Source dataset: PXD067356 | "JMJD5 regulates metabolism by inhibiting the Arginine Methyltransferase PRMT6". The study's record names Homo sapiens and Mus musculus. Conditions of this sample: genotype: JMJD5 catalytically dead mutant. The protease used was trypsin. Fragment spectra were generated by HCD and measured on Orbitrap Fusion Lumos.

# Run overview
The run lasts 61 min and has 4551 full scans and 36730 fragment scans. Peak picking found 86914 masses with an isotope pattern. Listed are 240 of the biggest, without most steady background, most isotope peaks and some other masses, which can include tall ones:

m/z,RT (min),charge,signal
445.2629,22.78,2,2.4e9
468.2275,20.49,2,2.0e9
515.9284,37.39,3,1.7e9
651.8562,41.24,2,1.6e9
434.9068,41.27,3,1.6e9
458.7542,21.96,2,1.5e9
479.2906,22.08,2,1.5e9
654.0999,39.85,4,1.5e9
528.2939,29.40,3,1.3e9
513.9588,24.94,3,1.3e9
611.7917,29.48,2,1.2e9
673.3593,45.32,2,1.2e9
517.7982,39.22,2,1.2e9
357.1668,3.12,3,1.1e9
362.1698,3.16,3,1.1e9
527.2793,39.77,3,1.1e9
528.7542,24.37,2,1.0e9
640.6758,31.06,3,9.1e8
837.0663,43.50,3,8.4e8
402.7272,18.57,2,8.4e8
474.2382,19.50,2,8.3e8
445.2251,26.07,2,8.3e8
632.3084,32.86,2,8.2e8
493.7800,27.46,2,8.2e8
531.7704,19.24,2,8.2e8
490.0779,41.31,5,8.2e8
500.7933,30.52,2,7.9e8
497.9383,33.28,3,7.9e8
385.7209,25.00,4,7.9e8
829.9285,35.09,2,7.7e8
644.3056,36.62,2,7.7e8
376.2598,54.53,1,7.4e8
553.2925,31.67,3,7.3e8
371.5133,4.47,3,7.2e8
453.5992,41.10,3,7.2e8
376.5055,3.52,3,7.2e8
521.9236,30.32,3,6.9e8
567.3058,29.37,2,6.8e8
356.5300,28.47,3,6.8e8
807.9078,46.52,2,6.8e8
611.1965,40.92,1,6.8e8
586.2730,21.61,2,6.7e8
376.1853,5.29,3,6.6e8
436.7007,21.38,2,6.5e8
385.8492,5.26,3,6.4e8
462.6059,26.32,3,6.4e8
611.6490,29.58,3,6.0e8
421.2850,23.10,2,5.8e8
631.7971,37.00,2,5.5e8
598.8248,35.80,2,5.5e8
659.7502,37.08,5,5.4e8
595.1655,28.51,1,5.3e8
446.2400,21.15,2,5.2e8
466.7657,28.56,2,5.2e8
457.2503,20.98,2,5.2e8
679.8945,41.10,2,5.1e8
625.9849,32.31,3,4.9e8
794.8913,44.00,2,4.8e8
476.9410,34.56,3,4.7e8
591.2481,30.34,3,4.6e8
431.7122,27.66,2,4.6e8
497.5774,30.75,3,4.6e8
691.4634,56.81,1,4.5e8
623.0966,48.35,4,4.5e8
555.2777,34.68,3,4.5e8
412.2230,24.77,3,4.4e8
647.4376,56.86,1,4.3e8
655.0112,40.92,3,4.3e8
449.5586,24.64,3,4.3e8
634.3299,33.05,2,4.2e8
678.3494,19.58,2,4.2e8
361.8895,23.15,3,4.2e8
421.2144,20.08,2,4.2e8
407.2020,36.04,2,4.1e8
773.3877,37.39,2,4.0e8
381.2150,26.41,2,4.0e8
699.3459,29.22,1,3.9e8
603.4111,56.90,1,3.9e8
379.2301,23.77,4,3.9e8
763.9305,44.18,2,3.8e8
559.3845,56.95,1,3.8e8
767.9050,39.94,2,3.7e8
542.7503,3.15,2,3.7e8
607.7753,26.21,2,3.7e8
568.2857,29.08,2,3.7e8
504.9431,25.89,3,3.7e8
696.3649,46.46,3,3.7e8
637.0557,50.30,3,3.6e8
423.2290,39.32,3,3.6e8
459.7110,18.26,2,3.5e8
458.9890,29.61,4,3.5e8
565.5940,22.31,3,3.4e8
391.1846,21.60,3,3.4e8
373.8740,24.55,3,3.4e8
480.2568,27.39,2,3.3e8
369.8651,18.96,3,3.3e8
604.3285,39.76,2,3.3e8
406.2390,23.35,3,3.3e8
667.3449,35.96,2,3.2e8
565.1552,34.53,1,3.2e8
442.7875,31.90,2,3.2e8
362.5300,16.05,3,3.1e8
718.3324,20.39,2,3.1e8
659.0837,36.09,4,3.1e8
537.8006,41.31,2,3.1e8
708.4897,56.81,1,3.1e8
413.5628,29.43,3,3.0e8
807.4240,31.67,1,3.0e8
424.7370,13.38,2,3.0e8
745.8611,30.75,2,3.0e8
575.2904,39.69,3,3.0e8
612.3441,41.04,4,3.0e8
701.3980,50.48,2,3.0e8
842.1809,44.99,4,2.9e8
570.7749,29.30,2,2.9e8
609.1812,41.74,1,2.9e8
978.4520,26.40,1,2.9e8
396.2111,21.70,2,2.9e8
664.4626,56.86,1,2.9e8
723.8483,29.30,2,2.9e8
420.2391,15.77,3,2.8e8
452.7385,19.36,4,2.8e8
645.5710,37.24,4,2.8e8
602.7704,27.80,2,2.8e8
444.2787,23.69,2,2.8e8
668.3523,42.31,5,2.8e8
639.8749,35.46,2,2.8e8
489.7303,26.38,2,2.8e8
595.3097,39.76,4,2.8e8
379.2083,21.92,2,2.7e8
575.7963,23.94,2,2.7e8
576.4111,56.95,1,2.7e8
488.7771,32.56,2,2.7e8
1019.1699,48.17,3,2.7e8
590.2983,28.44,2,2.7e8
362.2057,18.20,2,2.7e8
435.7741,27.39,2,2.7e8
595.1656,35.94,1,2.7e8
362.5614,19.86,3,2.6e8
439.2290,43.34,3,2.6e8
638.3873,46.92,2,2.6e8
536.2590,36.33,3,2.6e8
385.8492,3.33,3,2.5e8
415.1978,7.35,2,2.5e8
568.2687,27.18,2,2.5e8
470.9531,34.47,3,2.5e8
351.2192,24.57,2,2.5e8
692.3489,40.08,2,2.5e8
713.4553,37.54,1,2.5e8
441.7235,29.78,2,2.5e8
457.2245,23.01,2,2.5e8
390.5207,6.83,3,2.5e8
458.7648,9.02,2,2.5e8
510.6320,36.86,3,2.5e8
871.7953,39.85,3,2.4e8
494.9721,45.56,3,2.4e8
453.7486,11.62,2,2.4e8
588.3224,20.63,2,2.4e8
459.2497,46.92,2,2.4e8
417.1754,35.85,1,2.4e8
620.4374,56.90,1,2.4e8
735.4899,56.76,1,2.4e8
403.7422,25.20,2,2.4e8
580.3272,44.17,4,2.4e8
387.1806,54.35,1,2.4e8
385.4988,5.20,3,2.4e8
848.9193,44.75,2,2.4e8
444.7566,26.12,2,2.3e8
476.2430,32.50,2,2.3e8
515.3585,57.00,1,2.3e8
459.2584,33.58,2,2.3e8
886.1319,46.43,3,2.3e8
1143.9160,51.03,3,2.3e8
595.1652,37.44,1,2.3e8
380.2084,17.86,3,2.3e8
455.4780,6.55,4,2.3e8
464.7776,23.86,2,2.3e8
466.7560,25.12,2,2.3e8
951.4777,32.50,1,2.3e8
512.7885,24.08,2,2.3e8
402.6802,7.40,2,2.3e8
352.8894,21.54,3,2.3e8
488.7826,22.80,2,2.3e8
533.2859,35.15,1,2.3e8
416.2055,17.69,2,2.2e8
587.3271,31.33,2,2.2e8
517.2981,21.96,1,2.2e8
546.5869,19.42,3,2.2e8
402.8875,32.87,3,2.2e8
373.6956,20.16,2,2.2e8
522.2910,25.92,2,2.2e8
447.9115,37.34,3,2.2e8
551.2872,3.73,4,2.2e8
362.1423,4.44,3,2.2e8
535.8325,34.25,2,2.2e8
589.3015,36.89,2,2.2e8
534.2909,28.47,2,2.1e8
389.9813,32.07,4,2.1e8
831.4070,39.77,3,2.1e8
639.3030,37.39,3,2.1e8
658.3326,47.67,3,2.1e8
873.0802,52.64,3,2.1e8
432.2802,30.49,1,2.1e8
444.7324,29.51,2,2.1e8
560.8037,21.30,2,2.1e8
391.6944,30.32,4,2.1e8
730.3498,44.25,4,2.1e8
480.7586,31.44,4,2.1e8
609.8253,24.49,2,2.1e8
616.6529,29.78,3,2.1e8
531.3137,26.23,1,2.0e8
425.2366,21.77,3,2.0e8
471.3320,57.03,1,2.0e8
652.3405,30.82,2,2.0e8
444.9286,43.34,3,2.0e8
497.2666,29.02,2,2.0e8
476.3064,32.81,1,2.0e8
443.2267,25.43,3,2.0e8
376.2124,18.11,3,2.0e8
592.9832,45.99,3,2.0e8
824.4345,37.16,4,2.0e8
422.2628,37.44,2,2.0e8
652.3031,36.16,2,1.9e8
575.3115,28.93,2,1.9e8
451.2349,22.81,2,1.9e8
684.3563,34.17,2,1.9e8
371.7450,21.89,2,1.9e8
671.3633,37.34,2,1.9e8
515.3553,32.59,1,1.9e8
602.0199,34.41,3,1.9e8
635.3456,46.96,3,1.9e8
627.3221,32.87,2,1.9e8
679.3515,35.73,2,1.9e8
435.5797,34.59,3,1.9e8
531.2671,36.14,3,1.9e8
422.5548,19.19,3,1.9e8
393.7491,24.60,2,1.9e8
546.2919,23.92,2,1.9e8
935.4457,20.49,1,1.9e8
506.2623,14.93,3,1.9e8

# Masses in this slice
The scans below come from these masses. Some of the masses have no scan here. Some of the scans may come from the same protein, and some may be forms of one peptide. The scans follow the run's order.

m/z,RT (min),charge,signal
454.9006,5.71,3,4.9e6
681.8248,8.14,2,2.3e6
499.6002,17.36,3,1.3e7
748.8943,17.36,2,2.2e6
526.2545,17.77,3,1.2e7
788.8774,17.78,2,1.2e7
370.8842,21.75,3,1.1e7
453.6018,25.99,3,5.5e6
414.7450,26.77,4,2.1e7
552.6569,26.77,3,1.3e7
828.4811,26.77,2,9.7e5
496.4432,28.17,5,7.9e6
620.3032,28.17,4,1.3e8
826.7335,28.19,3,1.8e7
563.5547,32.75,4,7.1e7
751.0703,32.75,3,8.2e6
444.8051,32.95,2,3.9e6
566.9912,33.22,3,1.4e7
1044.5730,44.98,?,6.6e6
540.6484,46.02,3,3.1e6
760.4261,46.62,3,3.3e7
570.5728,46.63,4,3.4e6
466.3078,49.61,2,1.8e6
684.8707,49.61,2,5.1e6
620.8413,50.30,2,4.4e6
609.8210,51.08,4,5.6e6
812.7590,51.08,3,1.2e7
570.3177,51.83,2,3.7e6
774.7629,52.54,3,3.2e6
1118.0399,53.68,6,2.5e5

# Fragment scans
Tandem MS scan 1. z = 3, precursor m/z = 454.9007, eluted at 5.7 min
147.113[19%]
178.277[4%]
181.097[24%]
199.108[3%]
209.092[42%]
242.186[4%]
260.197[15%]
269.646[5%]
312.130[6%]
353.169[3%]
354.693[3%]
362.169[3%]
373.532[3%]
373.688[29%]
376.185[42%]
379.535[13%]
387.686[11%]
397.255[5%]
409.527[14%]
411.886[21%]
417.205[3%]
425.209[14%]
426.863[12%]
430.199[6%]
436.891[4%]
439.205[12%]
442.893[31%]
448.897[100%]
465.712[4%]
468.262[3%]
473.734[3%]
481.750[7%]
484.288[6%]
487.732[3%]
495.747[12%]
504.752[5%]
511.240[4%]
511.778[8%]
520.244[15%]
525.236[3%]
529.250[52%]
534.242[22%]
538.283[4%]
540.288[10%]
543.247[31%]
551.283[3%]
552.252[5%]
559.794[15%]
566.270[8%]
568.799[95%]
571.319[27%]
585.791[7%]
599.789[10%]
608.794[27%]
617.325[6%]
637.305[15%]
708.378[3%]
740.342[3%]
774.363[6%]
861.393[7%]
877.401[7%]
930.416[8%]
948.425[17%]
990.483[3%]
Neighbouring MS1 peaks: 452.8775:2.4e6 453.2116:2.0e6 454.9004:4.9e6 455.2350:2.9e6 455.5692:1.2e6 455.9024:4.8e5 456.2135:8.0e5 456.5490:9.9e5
Possible identities:
#1 EPGGSRAHSSHLK | secure
Marked peaks:
y1: 147.113
a2: 199.108
b2-H2O: 209.092
y2-H2O: 242.186
y2: 260.197
int(HSS): 312.130
y6++: 354.693
y11+++: 379.535
b8-H2O++: 387.686
y3: 397.255
y12+++: 411.886
precursor-H2O+++: 448.897
y8++: 468.262
y4: 484.288
y9++: 511.778
y10++: 540.288
b11-H2O++: 543.247
b11++: 552.252
y11-H2O++: 559.794
b6-H2O: 566.270
y11++: 568.799
y5: 571.319
b12-H2O++: 599.789
b12++: 608.794
y12++: 617.325
b7-H2O: 637.305
y6: 708.378
b8-H2O: 774.363
b9-H2O: 861.393
b10-H2O: 948.425

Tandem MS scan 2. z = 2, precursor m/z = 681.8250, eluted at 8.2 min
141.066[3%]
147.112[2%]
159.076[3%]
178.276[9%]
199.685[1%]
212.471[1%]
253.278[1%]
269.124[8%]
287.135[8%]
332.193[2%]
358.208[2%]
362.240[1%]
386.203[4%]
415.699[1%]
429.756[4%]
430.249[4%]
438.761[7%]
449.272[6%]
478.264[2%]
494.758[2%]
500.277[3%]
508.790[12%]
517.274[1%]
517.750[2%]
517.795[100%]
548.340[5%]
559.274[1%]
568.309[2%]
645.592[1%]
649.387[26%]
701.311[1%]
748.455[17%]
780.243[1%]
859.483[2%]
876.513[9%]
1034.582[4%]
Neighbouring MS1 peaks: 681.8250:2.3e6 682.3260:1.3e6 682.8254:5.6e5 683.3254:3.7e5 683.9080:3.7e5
Possible identities: no peptide assigned

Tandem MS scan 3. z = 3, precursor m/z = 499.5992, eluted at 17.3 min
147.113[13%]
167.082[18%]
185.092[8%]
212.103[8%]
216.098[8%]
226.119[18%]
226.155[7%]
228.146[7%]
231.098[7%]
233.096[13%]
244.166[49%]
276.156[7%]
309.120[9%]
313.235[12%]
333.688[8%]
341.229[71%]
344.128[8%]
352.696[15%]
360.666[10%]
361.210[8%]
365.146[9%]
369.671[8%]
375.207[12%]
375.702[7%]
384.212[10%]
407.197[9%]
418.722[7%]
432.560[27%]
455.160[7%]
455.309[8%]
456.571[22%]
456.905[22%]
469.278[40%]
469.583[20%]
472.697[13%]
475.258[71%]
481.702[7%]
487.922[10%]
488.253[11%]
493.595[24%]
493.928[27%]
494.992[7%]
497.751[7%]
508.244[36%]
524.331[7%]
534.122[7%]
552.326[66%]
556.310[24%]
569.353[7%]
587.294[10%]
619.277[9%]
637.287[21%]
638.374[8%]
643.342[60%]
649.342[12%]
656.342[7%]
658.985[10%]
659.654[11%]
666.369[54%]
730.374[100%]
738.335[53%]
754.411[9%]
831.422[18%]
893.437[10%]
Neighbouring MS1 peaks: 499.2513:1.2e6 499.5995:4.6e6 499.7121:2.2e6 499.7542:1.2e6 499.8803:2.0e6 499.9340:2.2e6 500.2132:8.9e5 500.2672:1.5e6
Possible identities:
#1 RALPNNTSSSPQPK | secure
Marked peaks:
y1: 147.113
int(SP-H2O): 167.082
int(SP): 185.092
int(PN): 212.103
int(NT): 216.098
int(PQ): 226.119
y2-H2O: 226.155
b2: 228.146
y2: 244.166
a3: 313.235
b6++: 333.688
b3: 341.229
b7-H2O++: 375.207
b7-NH3++: 375.702
b7++: 384.212
b8-H2O++: 418.722
y4: 469.278
precursor-H2O+++: 493.595
precursor-NH3+++: 493.928
a5: 524.331
b5: 552.326
y5: 556.310
a6: 638.374
y6: 643.342
b6-NH3: 649.342
b6: 666.369
y7: 730.374
y8: 831.422

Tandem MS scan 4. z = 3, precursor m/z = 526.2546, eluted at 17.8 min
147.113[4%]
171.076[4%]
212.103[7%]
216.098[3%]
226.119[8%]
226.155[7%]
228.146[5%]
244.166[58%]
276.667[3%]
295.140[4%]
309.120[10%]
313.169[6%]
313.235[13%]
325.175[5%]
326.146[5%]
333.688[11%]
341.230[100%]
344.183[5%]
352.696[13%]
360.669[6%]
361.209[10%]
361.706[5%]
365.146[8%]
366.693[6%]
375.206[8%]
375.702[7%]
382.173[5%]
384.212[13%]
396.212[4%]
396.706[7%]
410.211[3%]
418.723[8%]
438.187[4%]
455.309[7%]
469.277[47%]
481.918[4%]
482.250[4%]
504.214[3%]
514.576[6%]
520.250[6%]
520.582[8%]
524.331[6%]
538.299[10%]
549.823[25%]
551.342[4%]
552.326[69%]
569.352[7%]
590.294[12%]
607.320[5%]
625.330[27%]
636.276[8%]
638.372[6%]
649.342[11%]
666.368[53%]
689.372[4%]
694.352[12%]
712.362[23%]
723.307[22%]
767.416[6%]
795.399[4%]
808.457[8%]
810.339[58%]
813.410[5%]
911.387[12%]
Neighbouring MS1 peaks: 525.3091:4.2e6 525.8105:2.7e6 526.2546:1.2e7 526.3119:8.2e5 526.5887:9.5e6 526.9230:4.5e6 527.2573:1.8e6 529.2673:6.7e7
Against scan 3, the neutral mass is about 79.97 Da heavier. Recurring here: that scan's b3, b5, b6, b6++, b7++, y1, y2 and y4. Moved by the same mass: scan 3's y5 to 636.276, y6 to 723.307, y7 to 810.339, y8 to 911.387.
Possible identities:
#1 RALPNNTSSS[Phospho]PQPK | secure
Marked peaks:
y1: 147.113
int(PN): 212.103
int(NT): 216.098
int(PQ): 226.119
y2-H2O: 226.155
b2: 228.146
y2: 244.166
b5++: 276.667
y6-H3PO4++: 313.169
a3: 313.235
b6-NH3++: 325.175
int(PNN): 326.146
b6++: 333.688
b3: 341.230
b7-H2O++: 375.206
b7-NH3++: 375.702
b7++: 384.212
b8-H2O++: 418.723
y4: 469.277
y9-H2O++: 504.214
precursor-H2O+++: 520.250
precursor-NH3+++: 520.582
a5: 524.331
y5-H3PO4: 538.299
b5: 552.326
y6-H3PO4: 625.330
y5: 636.276
a6: 638.372
b6-NH3: 649.342
b6: 666.368
y7-H3PO4: 712.362
y6: 723.307
b7: 767.416
y7: 810.339
y8-H3PO4: 813.410
y8: 911.387

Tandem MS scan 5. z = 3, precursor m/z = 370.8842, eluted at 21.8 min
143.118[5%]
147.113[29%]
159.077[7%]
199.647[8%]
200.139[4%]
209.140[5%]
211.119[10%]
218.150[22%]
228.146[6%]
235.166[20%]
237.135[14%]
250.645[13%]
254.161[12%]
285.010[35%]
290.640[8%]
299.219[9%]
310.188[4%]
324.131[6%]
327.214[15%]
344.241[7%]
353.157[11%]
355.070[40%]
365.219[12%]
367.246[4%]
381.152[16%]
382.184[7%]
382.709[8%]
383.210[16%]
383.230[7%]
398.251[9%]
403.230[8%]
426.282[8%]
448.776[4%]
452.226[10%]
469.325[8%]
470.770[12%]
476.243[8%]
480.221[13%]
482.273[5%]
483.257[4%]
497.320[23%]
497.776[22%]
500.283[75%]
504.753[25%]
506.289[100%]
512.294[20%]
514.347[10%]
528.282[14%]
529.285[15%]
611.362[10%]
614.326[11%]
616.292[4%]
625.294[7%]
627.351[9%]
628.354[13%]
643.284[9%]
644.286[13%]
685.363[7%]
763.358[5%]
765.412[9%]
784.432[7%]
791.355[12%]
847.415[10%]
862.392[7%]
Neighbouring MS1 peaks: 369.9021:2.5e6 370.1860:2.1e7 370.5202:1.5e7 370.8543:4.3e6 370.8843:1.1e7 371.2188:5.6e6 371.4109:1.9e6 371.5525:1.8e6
Possible identities: no reliable match

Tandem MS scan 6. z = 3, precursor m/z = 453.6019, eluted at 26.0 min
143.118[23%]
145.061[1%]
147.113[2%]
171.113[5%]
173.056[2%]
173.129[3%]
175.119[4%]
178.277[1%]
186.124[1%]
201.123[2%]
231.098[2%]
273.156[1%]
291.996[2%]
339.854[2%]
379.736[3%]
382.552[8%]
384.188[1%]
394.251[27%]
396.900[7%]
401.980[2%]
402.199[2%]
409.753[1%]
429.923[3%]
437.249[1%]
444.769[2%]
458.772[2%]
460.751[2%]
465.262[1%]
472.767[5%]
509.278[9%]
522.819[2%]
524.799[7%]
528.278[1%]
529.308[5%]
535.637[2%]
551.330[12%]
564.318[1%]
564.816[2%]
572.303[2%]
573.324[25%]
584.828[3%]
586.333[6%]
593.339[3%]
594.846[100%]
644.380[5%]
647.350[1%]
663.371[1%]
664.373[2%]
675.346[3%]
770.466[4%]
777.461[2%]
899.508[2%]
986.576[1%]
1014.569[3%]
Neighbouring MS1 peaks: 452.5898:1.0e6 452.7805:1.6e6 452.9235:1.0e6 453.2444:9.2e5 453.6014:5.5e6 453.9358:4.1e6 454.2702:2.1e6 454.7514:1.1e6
Possible identities:
#1 AVSGKEPRFVLR | secure
Marked peaks:
a2: 143.118
int(SG): 145.061
b2: 171.113
y1: 175.119
int(GK): 186.124
int(SGK): 273.156
y6++: 394.251
y10+++: 396.900
int(SGKE): 402.199
y11+++: 429.923
y7++: 458.772
y8++: 522.819
y9++: 551.330
b6: 572.303
y10-NH3++: 586.333
y10++: 594.846
y11++: 644.380
y6-NH3: 770.466
y7-NH3: 899.508

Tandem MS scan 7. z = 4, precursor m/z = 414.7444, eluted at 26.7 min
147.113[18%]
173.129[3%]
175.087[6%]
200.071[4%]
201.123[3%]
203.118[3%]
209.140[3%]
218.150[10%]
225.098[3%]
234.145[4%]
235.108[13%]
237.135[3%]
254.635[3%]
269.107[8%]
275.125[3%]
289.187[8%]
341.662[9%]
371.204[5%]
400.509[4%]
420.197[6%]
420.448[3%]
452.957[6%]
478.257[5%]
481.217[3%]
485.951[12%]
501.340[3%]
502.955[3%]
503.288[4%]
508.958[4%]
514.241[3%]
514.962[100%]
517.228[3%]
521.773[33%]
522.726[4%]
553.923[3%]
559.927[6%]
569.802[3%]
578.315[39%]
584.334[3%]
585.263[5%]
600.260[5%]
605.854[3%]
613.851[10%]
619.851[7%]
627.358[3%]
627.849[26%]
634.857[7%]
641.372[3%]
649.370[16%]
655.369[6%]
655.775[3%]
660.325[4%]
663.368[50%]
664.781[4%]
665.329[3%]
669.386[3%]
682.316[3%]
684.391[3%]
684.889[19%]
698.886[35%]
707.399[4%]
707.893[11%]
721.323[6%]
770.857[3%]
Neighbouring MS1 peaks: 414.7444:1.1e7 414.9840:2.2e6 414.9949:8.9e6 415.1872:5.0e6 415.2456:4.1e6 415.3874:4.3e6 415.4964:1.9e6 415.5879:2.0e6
Possible identities:
#1 ISTQNRRALDLVAAK | secure
Marked peaks:
y1: 147.113
a2: 173.129
b2: 201.123
y2: 218.150
y3: 289.187
y13+++: 485.951
y5: 501.340
y14+++: 514.962
b10-NH3++: 569.802
b10++: 578.315
b11++: 634.857
y12-NH3++: 669.386
b12++: 684.391

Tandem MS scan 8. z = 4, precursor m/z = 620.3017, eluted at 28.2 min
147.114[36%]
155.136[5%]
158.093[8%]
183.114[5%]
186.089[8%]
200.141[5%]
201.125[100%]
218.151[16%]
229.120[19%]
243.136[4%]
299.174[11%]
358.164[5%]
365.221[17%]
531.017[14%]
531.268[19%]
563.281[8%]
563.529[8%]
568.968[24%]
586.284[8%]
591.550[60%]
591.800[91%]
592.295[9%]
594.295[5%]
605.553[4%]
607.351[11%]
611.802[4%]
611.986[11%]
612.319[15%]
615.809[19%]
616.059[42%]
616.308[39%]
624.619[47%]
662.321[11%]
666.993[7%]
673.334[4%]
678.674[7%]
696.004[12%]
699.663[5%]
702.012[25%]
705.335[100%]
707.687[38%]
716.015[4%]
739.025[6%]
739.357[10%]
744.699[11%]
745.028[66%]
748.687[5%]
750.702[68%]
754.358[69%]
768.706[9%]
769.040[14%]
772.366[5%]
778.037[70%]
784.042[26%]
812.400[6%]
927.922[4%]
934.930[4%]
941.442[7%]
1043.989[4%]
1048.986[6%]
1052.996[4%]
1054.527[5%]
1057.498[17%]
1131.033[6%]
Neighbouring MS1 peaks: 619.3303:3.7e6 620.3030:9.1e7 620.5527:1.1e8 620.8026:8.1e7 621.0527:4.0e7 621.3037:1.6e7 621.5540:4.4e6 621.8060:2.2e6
Possible identities:
#1 DLESAEERREREQQDLEFAK | secure
Marked peaks:
y1: 147.114
y3++: 183.114
y2-H2O: 200.141
a2: 201.125
y2: 218.151
b2: 229.120
int(LE): 243.136
b3: 358.164
y3: 365.221
y17++++: 531.017
y17++++ isotope: 531.268
y18++++: 563.281
y18++++ isotope: 563.529
y13+++: 568.968
b14+++: 586.284
y19++++: 591.550
y19++++ isotope: 591.800
y5: 607.351
y14+++: 611.986
y14+++ isotope: 612.319
precursor-H2O++++: 615.809
precursor-H2O++++ isotope: 616.059
precursor-H2O++++ 2nd isotope: 616.308
b15+++: 624.619
b16+++: 662.321
y16+++: 678.674
b17+++: 705.335
y17+++: 707.687
y18+++: 750.702
b18+++: 754.358
b19+++: 778.037
b15-NH3++: 927.922
b17-NH3++: 1048.986
b17++: 1057.498
b18++: 1131.033

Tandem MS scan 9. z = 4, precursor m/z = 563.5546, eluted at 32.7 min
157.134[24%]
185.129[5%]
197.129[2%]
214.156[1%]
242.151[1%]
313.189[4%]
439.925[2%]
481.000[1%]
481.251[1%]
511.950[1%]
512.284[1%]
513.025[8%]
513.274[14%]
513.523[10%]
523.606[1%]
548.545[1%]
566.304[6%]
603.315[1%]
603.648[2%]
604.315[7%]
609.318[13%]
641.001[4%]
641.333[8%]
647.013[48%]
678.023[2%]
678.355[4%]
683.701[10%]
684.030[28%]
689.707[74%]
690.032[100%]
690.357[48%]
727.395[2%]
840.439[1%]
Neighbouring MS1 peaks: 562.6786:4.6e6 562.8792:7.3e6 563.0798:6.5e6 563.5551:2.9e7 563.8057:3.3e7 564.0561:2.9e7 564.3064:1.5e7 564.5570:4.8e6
Possible identities:
#1 AIQLEYSEARRTMTNALRK | probable
Marked peaks:
a2: 157.134
b2: 185.129
int(IQ-CO): 214.156
int(IQ): 242.151
b3: 313.189
y11+++: 439.925
y13+++: 511.950
y13+++ isotope: 512.284
y14+++: 566.304
y15+++: 609.318
y16+++: 647.013
y17+++: 689.707
y18+++: 727.395
y14-NH3++: 840.439

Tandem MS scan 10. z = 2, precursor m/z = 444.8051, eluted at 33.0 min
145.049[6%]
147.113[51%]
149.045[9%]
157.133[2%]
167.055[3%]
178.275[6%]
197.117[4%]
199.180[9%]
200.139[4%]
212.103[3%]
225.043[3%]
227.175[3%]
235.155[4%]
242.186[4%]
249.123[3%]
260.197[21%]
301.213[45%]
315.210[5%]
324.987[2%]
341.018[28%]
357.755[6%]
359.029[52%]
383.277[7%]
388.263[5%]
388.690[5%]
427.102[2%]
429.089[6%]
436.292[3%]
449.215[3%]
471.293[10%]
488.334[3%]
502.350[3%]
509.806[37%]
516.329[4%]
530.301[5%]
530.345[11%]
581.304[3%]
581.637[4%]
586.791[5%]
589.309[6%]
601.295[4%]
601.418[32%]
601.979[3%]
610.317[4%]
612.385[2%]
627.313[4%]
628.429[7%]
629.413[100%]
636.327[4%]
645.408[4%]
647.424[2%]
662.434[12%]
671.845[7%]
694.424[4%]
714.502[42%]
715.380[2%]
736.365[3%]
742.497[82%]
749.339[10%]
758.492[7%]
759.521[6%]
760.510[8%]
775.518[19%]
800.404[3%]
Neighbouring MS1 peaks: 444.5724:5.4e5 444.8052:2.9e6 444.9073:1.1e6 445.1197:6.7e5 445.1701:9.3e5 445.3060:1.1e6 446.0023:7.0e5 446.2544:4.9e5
Possible identities:
#1 ILRFVIK | secure
Marked peaks:
y1: 147.113
a2: 199.180
b2: 227.175
y2-H2O: 242.186
y2: 260.197
b5++: 315.210
b3: 383.277
y6++: 388.263
precursor-NH3++: 436.292
a4: 502.350
int(LRFV): 516.329
b4: 530.345
a5: 601.418
b5-NH3: 612.385
b5: 629.413
y5-NH3: 645.408
y5: 662.434
a6: 714.502
b6: 742.497
y6-NH3: 758.492
y6: 775.518

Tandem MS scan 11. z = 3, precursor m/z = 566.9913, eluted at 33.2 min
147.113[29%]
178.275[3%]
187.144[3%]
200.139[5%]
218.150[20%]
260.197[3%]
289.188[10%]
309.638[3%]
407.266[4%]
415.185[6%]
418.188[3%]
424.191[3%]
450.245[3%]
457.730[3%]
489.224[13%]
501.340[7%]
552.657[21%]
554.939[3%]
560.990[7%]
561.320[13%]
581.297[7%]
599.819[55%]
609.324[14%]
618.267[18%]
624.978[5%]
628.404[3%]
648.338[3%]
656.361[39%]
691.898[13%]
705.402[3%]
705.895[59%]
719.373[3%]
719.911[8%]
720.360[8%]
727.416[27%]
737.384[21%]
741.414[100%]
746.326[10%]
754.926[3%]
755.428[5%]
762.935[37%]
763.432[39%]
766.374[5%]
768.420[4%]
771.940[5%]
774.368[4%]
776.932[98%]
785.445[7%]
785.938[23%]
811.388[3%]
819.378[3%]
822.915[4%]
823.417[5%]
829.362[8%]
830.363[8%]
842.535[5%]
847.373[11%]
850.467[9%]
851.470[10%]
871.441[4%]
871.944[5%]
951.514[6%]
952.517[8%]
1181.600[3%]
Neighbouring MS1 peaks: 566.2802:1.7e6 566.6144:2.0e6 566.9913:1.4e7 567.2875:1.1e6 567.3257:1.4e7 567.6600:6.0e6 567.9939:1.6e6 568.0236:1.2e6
Relative to scan 7, the neutral mass is about 43.00 Da heavier. Shared peaks include that scan's y1, y2, y3 and y5. Moved by the same mass, divided by the ion's charge: that scan's b10++ to 599.819, b11++ to 656.361, b12++ to 705.895.
Possible identities:
#1 [Carbamyl]-ISTQNRRALDLVAAK | probable
Marked peaks:
y1: 147.113
y2-H2O: 200.139
y2: 218.150
y3: 289.188
b7++: 450.245
y5: 501.340
precursor-H2O+++: 560.990
precursor-NH3+++: 561.320
b10++: 599.819
b11++: 656.361
b12++: 705.895
y13-NH3++: 719.911
b13++: 741.414
y14-H2O++: 762.935
y14-NH3++: 763.432
b14-NH3++: 768.420
y14++: 771.940
b14++: 776.932
b8-H2O: 952.517
b10-NH3: 1181.600

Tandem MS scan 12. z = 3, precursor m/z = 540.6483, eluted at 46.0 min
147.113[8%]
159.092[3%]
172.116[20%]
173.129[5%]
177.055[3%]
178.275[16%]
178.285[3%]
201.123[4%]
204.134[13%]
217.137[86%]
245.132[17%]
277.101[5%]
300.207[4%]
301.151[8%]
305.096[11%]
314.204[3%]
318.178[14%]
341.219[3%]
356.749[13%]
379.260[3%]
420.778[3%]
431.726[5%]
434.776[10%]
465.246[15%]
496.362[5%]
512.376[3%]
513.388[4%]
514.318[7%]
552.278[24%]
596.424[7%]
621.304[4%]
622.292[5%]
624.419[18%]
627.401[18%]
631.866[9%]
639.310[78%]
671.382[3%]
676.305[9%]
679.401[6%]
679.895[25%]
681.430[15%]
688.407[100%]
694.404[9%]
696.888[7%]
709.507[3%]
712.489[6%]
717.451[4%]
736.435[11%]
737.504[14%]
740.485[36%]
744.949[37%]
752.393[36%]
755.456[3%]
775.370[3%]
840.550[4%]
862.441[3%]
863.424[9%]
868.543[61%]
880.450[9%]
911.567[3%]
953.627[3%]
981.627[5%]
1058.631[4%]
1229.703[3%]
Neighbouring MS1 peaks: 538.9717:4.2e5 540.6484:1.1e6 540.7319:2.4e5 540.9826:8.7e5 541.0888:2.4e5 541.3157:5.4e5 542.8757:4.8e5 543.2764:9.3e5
Possible identities:
#1 MILRLLQISSFNGK | secure
Marked peaks:
y1: 147.113
int(IS-CO): 173.129
int(IS): 201.123
y2: 204.134
a2: 217.137
b2: 245.132
y3-NH3: 301.151
b5++: 314.204
y3: 318.178
y8-H2O++: 431.726
b7++: 434.776
y4: 465.246
int(ILRL): 496.362
b4: 514.318
y5: 552.278
y6-H2O: 621.304
b5: 627.401
y11++: 631.866
y6: 639.310
y12-H2O++: 679.401
y12-NH3++: 679.895
y12++: 688.407
a6: 712.489
y13-NH3++: 736.435
b6: 740.485
y13++: 744.949
y7: 752.393
a7: 840.550
y8-H2O: 862.441
y8-NH3: 863.424
b7: 868.543
y8: 880.450
a8: 953.627
b8: 981.627

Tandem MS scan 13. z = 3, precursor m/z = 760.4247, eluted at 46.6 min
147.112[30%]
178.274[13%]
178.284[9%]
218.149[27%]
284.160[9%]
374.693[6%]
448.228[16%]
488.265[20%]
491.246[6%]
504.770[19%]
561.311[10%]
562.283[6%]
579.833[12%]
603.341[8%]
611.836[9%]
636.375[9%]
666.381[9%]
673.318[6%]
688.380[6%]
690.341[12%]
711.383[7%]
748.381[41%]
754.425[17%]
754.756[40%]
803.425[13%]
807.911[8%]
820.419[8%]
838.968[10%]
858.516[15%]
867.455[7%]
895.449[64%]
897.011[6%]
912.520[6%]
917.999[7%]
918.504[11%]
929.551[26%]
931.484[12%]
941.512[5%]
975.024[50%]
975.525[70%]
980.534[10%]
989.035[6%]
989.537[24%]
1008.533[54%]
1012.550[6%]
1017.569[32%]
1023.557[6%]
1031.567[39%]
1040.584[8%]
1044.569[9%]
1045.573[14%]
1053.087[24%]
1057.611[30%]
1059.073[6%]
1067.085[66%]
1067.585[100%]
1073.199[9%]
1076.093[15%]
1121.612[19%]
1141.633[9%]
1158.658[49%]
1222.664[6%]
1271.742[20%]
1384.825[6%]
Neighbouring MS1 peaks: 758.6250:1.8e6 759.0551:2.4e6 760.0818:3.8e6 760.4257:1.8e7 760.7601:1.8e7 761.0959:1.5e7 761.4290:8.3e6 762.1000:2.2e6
Possible identities:
#1 RSLMPYFLLTQAVRTGNLAK | secure
Marked peaks:
y1: 147.112
y2: 218.149
b5-H2O++: 284.160
b6++: 374.693
b7++: 448.228
b4: 488.265
b8++: 504.770
b9++: 561.311
y11++: 579.833
y6: 603.341
b10++: 611.836
y12++: 636.375
b12++: 711.383
b6: 748.381
precursor-H2O+++: 754.425
precursor-NH3+++: 754.756
b14++: 838.968
y8: 858.516
a7: 867.455
b7: 895.449
y9-NH3: 912.520
b16++: 917.999
b16++ isotope: 918.504
y9: 929.551
b17++: 975.024
b17++ isotope: 975.525
a8: 980.534
b8: 1008.533
b18++: 1031.567
y10-NH3: 1040.584
y19-H2O++: 1053.087
y10: 1057.611
b19++: 1067.085
b19++ isotope: 1067.585
b9: 1121.612
y11-NH3: 1141.633
y11: 1158.658
b10: 1222.664
y12: 1271.742
y13: 1384.825
Probable second peptide in the scan: TSLPPGLPTQELLQIQASQEK/3 at m/z 760.08, with y4 491.246, y5 562.283, b7 666.381, y6 690.341, y7 803.425, y8 931.484, y9 1044.569

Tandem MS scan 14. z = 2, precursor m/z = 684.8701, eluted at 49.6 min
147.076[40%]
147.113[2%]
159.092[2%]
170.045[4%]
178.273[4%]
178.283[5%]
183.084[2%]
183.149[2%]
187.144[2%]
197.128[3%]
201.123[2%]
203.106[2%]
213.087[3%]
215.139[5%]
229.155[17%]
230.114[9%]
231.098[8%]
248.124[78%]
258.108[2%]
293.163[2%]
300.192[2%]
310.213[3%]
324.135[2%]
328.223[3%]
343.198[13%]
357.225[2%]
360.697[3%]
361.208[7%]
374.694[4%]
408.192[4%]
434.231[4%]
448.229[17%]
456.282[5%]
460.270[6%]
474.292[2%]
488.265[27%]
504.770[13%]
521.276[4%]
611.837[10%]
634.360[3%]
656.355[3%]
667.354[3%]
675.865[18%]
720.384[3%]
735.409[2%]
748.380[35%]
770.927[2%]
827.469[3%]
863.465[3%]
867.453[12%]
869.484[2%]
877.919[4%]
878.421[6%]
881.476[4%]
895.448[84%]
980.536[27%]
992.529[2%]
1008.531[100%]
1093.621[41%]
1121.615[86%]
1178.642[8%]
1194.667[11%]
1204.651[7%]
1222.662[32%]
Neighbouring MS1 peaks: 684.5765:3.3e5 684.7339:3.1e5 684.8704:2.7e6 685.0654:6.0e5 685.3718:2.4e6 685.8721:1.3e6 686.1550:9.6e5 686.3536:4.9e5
Against scan 13, the neutral mass is about 910.53 Da lighter. The peaks in common include scan 13's b6++, b7, b7++, b8, b8++, b9, b10 and b10++. Shifted by that mass: scan 13's y11 to 248.124 (y2 here), y12 to 361.208 (y3 here), y13 to 474.292 (y4 here).
Possible identities:
#1 RSLMPYFLLTQ | secure
Marked peaks:
y1: 147.076
int(LT-CO): 187.144
int(LT-H2O): 197.128
int(SL): 201.123
int(LT): 215.139
y2-H2O: 230.114
y2-NH3: 231.098
y2: 248.124
b5++: 293.163
int(LLT-H2O): 310.213
int(LLT): 328.223
y3-H2O: 343.198
b3: 357.225
y3: 361.208
b6++: 374.694
int(PYF): 408.192
b7++: 448.229
y4-H2O: 456.282
a4: 460.270
y4: 474.292
b4: 488.265
b8++: 504.770
int(PYFL): 521.276
b10++: 611.837
int(PYFLL): 634.360
precursor-H2O++: 675.865
a6: 720.384
int(PYFLLT): 735.409
b6: 748.380
y7-H2O: 863.465
a7: 867.453
b7-NH3: 878.421
y7: 881.476
b7: 895.448
a8: 980.536
b8: 1008.531
a9: 1093.621
b9: 1121.615
a10: 1194.667
b10-H2O: 1204.651
b10: 1222.662

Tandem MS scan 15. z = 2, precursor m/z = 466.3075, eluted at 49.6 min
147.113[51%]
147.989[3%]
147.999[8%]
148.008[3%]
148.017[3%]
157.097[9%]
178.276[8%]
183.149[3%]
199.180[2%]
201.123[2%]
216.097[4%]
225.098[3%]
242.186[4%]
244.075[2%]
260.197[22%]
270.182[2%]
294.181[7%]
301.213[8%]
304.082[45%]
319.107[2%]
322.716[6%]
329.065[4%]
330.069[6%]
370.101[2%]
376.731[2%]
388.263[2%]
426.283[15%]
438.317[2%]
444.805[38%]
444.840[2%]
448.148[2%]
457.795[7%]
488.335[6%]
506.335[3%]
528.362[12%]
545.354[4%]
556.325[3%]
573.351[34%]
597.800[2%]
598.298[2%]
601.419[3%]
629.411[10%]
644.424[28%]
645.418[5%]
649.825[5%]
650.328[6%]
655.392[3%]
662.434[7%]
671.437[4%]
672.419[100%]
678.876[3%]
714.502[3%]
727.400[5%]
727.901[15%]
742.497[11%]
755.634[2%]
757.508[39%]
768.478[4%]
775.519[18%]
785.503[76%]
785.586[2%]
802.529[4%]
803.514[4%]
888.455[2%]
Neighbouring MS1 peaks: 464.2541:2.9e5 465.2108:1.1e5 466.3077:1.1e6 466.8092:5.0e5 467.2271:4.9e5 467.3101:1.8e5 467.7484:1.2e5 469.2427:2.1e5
Against scan 10, the neutral mass is about 43.00 Da heavier. The peaks in common include that scan's y1, y2, y5, y6 and y6++. Moved by the same mass: scan 10's b2 to 270.182, b3 to 426.283, b4 to 573.351, b5 to 672.419, b6 to 785.503.
Possible identities:
#1 [Carbamyl]-ILRFVIK | probable
Marked peaks:
y1: 147.113
b1: 157.097
a2: 242.186
y2: 260.197
b2: 270.182
y6++: 388.263
b3: 426.283
precursor-NH3++: 457.795
y4: 506.335
a4: 545.354
b4-NH3: 556.325
b4: 573.351
a5: 644.424
b5-NH3: 655.392
y5: 662.434
b5: 672.419
a6: 757.508
b6-NH3: 768.478
y6: 775.519
b6: 785.503

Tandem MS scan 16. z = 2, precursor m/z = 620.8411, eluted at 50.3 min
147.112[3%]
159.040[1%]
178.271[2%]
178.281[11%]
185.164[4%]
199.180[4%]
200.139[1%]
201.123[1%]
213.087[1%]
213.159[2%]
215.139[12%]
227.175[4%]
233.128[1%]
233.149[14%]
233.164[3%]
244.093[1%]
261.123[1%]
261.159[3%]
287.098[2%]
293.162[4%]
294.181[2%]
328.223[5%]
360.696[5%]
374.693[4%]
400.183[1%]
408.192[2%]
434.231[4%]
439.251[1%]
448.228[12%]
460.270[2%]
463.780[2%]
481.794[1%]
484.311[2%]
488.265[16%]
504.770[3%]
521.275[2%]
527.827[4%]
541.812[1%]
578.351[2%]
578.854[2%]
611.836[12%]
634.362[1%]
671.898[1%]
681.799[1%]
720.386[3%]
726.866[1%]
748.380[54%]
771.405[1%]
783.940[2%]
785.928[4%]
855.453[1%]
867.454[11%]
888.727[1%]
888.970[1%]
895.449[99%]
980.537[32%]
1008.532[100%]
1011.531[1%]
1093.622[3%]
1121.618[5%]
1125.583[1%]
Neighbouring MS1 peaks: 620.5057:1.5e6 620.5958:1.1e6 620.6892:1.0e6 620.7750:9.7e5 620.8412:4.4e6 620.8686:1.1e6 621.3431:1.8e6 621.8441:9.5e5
Relative to scan 14, the neutral mass is about 128.06 Da lighter. Recurring here: that scan's b5++, b6, b6++, b7, b7++, b8, b8++ and b9. Shifted by that mass: that scan's y3 to 233.149 (y2 here).
Possible identities:
#1 RSLMPYFLLT | secure
Marked peaks:
int(LL-CO): 199.180
int(SL): 201.123
y2-H2O: 215.139
int(LL): 227.175
int(PY-CO): 233.128
y2: 233.149
int(FL-CO): 233.164
int(PY): 261.123
int(FL): 261.159
b5++: 293.162
y3-H2O: 328.223
b6++: 374.693
int(PYF): 408.192
b7++: 448.228
a4: 460.270
b4: 488.265
b8++: 504.770
int(PYFL): 521.275
precursor-H2O++: 611.836
int(PYFLL): 634.362
a6: 720.386
b6: 748.380
a7: 867.454
b7: 895.449
a8: 980.537
b8: 1008.532
a9: 1093.622
b9: 1121.618

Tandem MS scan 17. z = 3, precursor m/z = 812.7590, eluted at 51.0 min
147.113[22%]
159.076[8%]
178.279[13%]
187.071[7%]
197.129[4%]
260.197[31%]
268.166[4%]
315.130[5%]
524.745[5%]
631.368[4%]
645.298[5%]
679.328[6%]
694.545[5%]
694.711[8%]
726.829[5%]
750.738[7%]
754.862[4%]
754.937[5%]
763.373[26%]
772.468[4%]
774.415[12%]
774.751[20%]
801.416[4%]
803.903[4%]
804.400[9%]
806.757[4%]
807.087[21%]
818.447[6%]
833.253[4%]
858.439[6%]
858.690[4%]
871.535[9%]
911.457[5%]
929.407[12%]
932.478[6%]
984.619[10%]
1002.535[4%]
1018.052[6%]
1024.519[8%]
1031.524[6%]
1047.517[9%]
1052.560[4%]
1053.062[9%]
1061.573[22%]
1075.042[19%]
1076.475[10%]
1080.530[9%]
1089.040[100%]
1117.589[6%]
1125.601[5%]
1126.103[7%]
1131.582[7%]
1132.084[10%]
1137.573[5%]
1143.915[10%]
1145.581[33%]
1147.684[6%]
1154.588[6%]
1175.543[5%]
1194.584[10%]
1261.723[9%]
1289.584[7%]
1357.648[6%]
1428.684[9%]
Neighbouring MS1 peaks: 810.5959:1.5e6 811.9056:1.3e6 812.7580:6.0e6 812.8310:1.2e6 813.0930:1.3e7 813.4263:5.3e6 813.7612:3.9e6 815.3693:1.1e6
Possible identities:
#1 DAQSNAARDFVNYLVRINEIK | secure
Marked peaks:
y1: 147.113
a2: 159.076
b2: 187.071
y2: 260.197
b3: 315.130
y10++: 631.368
b12++: 645.298
b13++: 726.829
y19+++: 750.738
y6: 772.468
y20+++: 774.415
y20+++ isotope: 774.751
precursor-H2O+++: 806.757
precursor-NH3+++: 807.087
y7: 871.535
b9: 929.407
y8: 984.619
y17++: 1018.052
b18++: 1024.519
y18-H2O++: 1052.560
y18-NH3++: 1053.062
y18++: 1061.573
b10: 1076.475
b19-NH3++: 1080.530
b19++: 1089.040
y19++: 1125.601
y19++ isotope: 1126.103
b20++: 1145.581
y9: 1147.684
b11: 1175.543
y10: 1261.723
b12: 1289.584

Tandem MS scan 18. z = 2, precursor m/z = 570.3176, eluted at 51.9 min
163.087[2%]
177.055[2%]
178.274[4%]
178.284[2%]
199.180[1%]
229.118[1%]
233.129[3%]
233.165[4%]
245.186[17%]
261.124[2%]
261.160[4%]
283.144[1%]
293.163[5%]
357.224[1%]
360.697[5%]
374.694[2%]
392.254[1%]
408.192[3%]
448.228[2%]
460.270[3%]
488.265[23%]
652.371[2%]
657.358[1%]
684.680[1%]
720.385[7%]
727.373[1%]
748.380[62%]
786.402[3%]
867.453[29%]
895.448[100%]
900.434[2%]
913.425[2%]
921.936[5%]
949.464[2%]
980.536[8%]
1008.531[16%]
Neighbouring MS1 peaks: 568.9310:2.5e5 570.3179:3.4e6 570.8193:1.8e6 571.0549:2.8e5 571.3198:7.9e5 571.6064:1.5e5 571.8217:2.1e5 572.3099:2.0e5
Compared with scan 16, this peptide measures about 101.05 Da lighter. Shared peaks include scan 16's b4, b5++, b6, b6++, b7, b7++ and b8.
Possible identities:
#1 RSLMPYFLL | secure
Marked peaks:
int(PY-CO): 233.129
int(FL-CO): 233.165
y2: 245.186
int(PY): 261.124
int(FL): 261.160
b5++: 293.163
b3: 357.224
b6++: 374.694
y3: 392.254
int(PYF): 408.192
b7++: 448.228
a4: 460.270
b4: 488.265
y5: 652.371
a6: 720.385
b6: 748.380
a7: 867.453
b7: 895.448
a8: 980.536
b8: 1008.531

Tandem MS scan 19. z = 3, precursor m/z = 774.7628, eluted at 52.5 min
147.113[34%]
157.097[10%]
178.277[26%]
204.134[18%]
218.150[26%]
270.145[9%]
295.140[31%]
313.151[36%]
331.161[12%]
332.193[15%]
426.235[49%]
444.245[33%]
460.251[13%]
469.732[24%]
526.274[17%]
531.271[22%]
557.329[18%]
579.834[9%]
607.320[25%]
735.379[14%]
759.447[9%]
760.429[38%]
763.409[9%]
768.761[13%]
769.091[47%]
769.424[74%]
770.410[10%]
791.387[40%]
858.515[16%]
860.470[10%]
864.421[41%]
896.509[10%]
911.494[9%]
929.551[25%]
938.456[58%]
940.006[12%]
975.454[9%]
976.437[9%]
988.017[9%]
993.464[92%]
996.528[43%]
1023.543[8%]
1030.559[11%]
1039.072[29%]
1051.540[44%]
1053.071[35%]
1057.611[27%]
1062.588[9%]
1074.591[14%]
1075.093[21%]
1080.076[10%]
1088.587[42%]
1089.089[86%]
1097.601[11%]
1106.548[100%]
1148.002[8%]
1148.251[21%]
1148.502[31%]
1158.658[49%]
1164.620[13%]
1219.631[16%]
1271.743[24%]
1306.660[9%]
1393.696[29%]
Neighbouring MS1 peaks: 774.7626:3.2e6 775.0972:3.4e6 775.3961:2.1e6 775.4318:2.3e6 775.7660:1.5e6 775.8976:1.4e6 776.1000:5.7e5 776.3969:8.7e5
Possible identities:
#1 [Carbamyl]-RSLMPYFLLTQAVRTGNLAK | outside chance
Marked peaks:
y1: 147.113
y2: 218.150
b7++: 469.732
b8++: 526.274
b4: 531.271
y11++: 579.834
y7: 759.447
precursor-H2O+++: 768.761
precursor-NH3+++: 769.091
precursor-NH3+++ isotope: 769.424
b6: 791.387
y8: 858.515
b14++: 860.470
y16++: 896.509
y9: 929.551
b7: 938.456
b17-NH3++: 988.017
b17++: 996.528
a8: 1023.543
b8: 1051.540
b18++: 1053.071
y10: 1057.611
b19-NH3++: 1080.076
b19++: 1088.587
b19++ isotope: 1089.089
y11: 1158.658
b9: 1164.620
y12: 1271.743

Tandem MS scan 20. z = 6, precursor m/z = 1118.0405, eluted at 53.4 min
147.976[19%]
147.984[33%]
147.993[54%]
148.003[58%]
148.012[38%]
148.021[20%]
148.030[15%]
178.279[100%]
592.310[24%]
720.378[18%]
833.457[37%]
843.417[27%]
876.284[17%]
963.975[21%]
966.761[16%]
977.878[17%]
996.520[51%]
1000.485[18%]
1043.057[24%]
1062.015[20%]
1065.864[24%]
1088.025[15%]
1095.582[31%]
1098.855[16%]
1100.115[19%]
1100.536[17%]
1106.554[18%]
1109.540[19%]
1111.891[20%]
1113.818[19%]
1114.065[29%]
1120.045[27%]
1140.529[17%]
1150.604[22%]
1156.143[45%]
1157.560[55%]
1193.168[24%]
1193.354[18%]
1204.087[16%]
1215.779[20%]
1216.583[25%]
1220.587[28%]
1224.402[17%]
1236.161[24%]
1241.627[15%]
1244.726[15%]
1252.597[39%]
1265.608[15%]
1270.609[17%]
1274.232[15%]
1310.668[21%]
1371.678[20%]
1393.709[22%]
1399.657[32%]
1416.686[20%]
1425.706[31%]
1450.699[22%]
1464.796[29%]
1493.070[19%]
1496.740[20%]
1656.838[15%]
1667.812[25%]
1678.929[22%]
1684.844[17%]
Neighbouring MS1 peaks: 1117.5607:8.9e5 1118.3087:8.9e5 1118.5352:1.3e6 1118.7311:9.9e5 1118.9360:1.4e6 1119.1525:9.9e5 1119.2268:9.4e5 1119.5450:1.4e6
Possible identities: unidentified

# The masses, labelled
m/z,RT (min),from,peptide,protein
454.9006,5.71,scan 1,EPGGSRAHSSHLK,TP53
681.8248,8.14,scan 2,unlabelled,-
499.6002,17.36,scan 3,RALPNNTSSSPQPK,TP53
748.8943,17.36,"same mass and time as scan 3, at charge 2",RALPNNTSSSPQPK,TP53
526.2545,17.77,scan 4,RALPNNTSSS[Phospho]PQPK,TP53
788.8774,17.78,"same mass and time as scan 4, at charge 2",RALPNNTSSS[Phospho]PQPK,TP53
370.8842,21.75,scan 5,unlabelled,-
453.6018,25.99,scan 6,AVSGKEPRFVLR,PSMD3
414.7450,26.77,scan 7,ISTQNRRALDLVAAK,PSMD3
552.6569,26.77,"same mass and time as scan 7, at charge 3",ISTQNRRALDLVAAK,PSMD3
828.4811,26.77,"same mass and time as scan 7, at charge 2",ISTQNRRALDLVAAK,PSMD3
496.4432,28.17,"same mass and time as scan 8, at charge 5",DLESAEERREREQQDLEFAK,PSMD3
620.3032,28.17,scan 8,DLESAEERREREQQDLEFAK,PSMD3
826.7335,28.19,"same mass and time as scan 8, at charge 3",DLESAEERREREQQDLEFAK,PSMD3
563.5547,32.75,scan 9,AIQLEYSEARRTMTNALRK,PSMD3
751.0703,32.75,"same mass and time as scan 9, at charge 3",AIQLEYSEARRTMTNALRK,PSMD3
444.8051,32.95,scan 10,ILRFVIK,USP9X (or a close relative)
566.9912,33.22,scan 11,[Carbamyl]-ISTQNRRALDLVAAK,PSMD3
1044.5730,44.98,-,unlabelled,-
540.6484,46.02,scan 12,MILRLLQISSFNGK,USP9X (or a close relative)
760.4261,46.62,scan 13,RSLMPYFLLTQAVRTGNLAK,PSMD3
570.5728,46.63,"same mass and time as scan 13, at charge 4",RSLMPYFLLTQAVRTGNLAK,PSMD3
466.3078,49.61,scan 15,[Carbamyl]-ILRFVIK,USP9X (or a close relative)
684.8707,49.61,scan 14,RSLMPYFLLTQ,PSMD3
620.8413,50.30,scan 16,RSLMPYFLLT,PSMD3
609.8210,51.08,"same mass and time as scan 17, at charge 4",DAQSNAARDFVNYLVRINEIK,DHX9
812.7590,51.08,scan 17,DAQSNAARDFVNYLVRINEIK,DHX9
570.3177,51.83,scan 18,RSLMPYFLL,PSMD3
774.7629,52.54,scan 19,[Carbamyl]-RSLMPYFLLTQAVRTGNLAK (only a guess),"PSMD3, if the peptide is right"
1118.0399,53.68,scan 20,unlabelled,-

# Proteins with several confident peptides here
- Scans 1, 3 and 4: 2 peptides of Cellular tumor antigen p53 (TP53, P04637). These scans cover residues 306-319 and 358-370 of its 393 residues.
- Scans 6, 7, 8, 9, 11, 13, 14, 16 and 18: 8 peptides of 26S proteasome non-ATPase regulatory subunit 3 (PSMD3, O43242). These scans cover residues 85-96, 195-209, 297-315, 355-374 and 504-523 of its 534 residues. Scan 19 may belong here too.
- Scans 10, 12 and 15: 2 peptides of Ubiquitin carboxyl-terminal hydrolase 9X (USP9X, Q93008). These scans cover residues 338-351 and 416-422 of its 2554 residues. Each could also come from a close relative.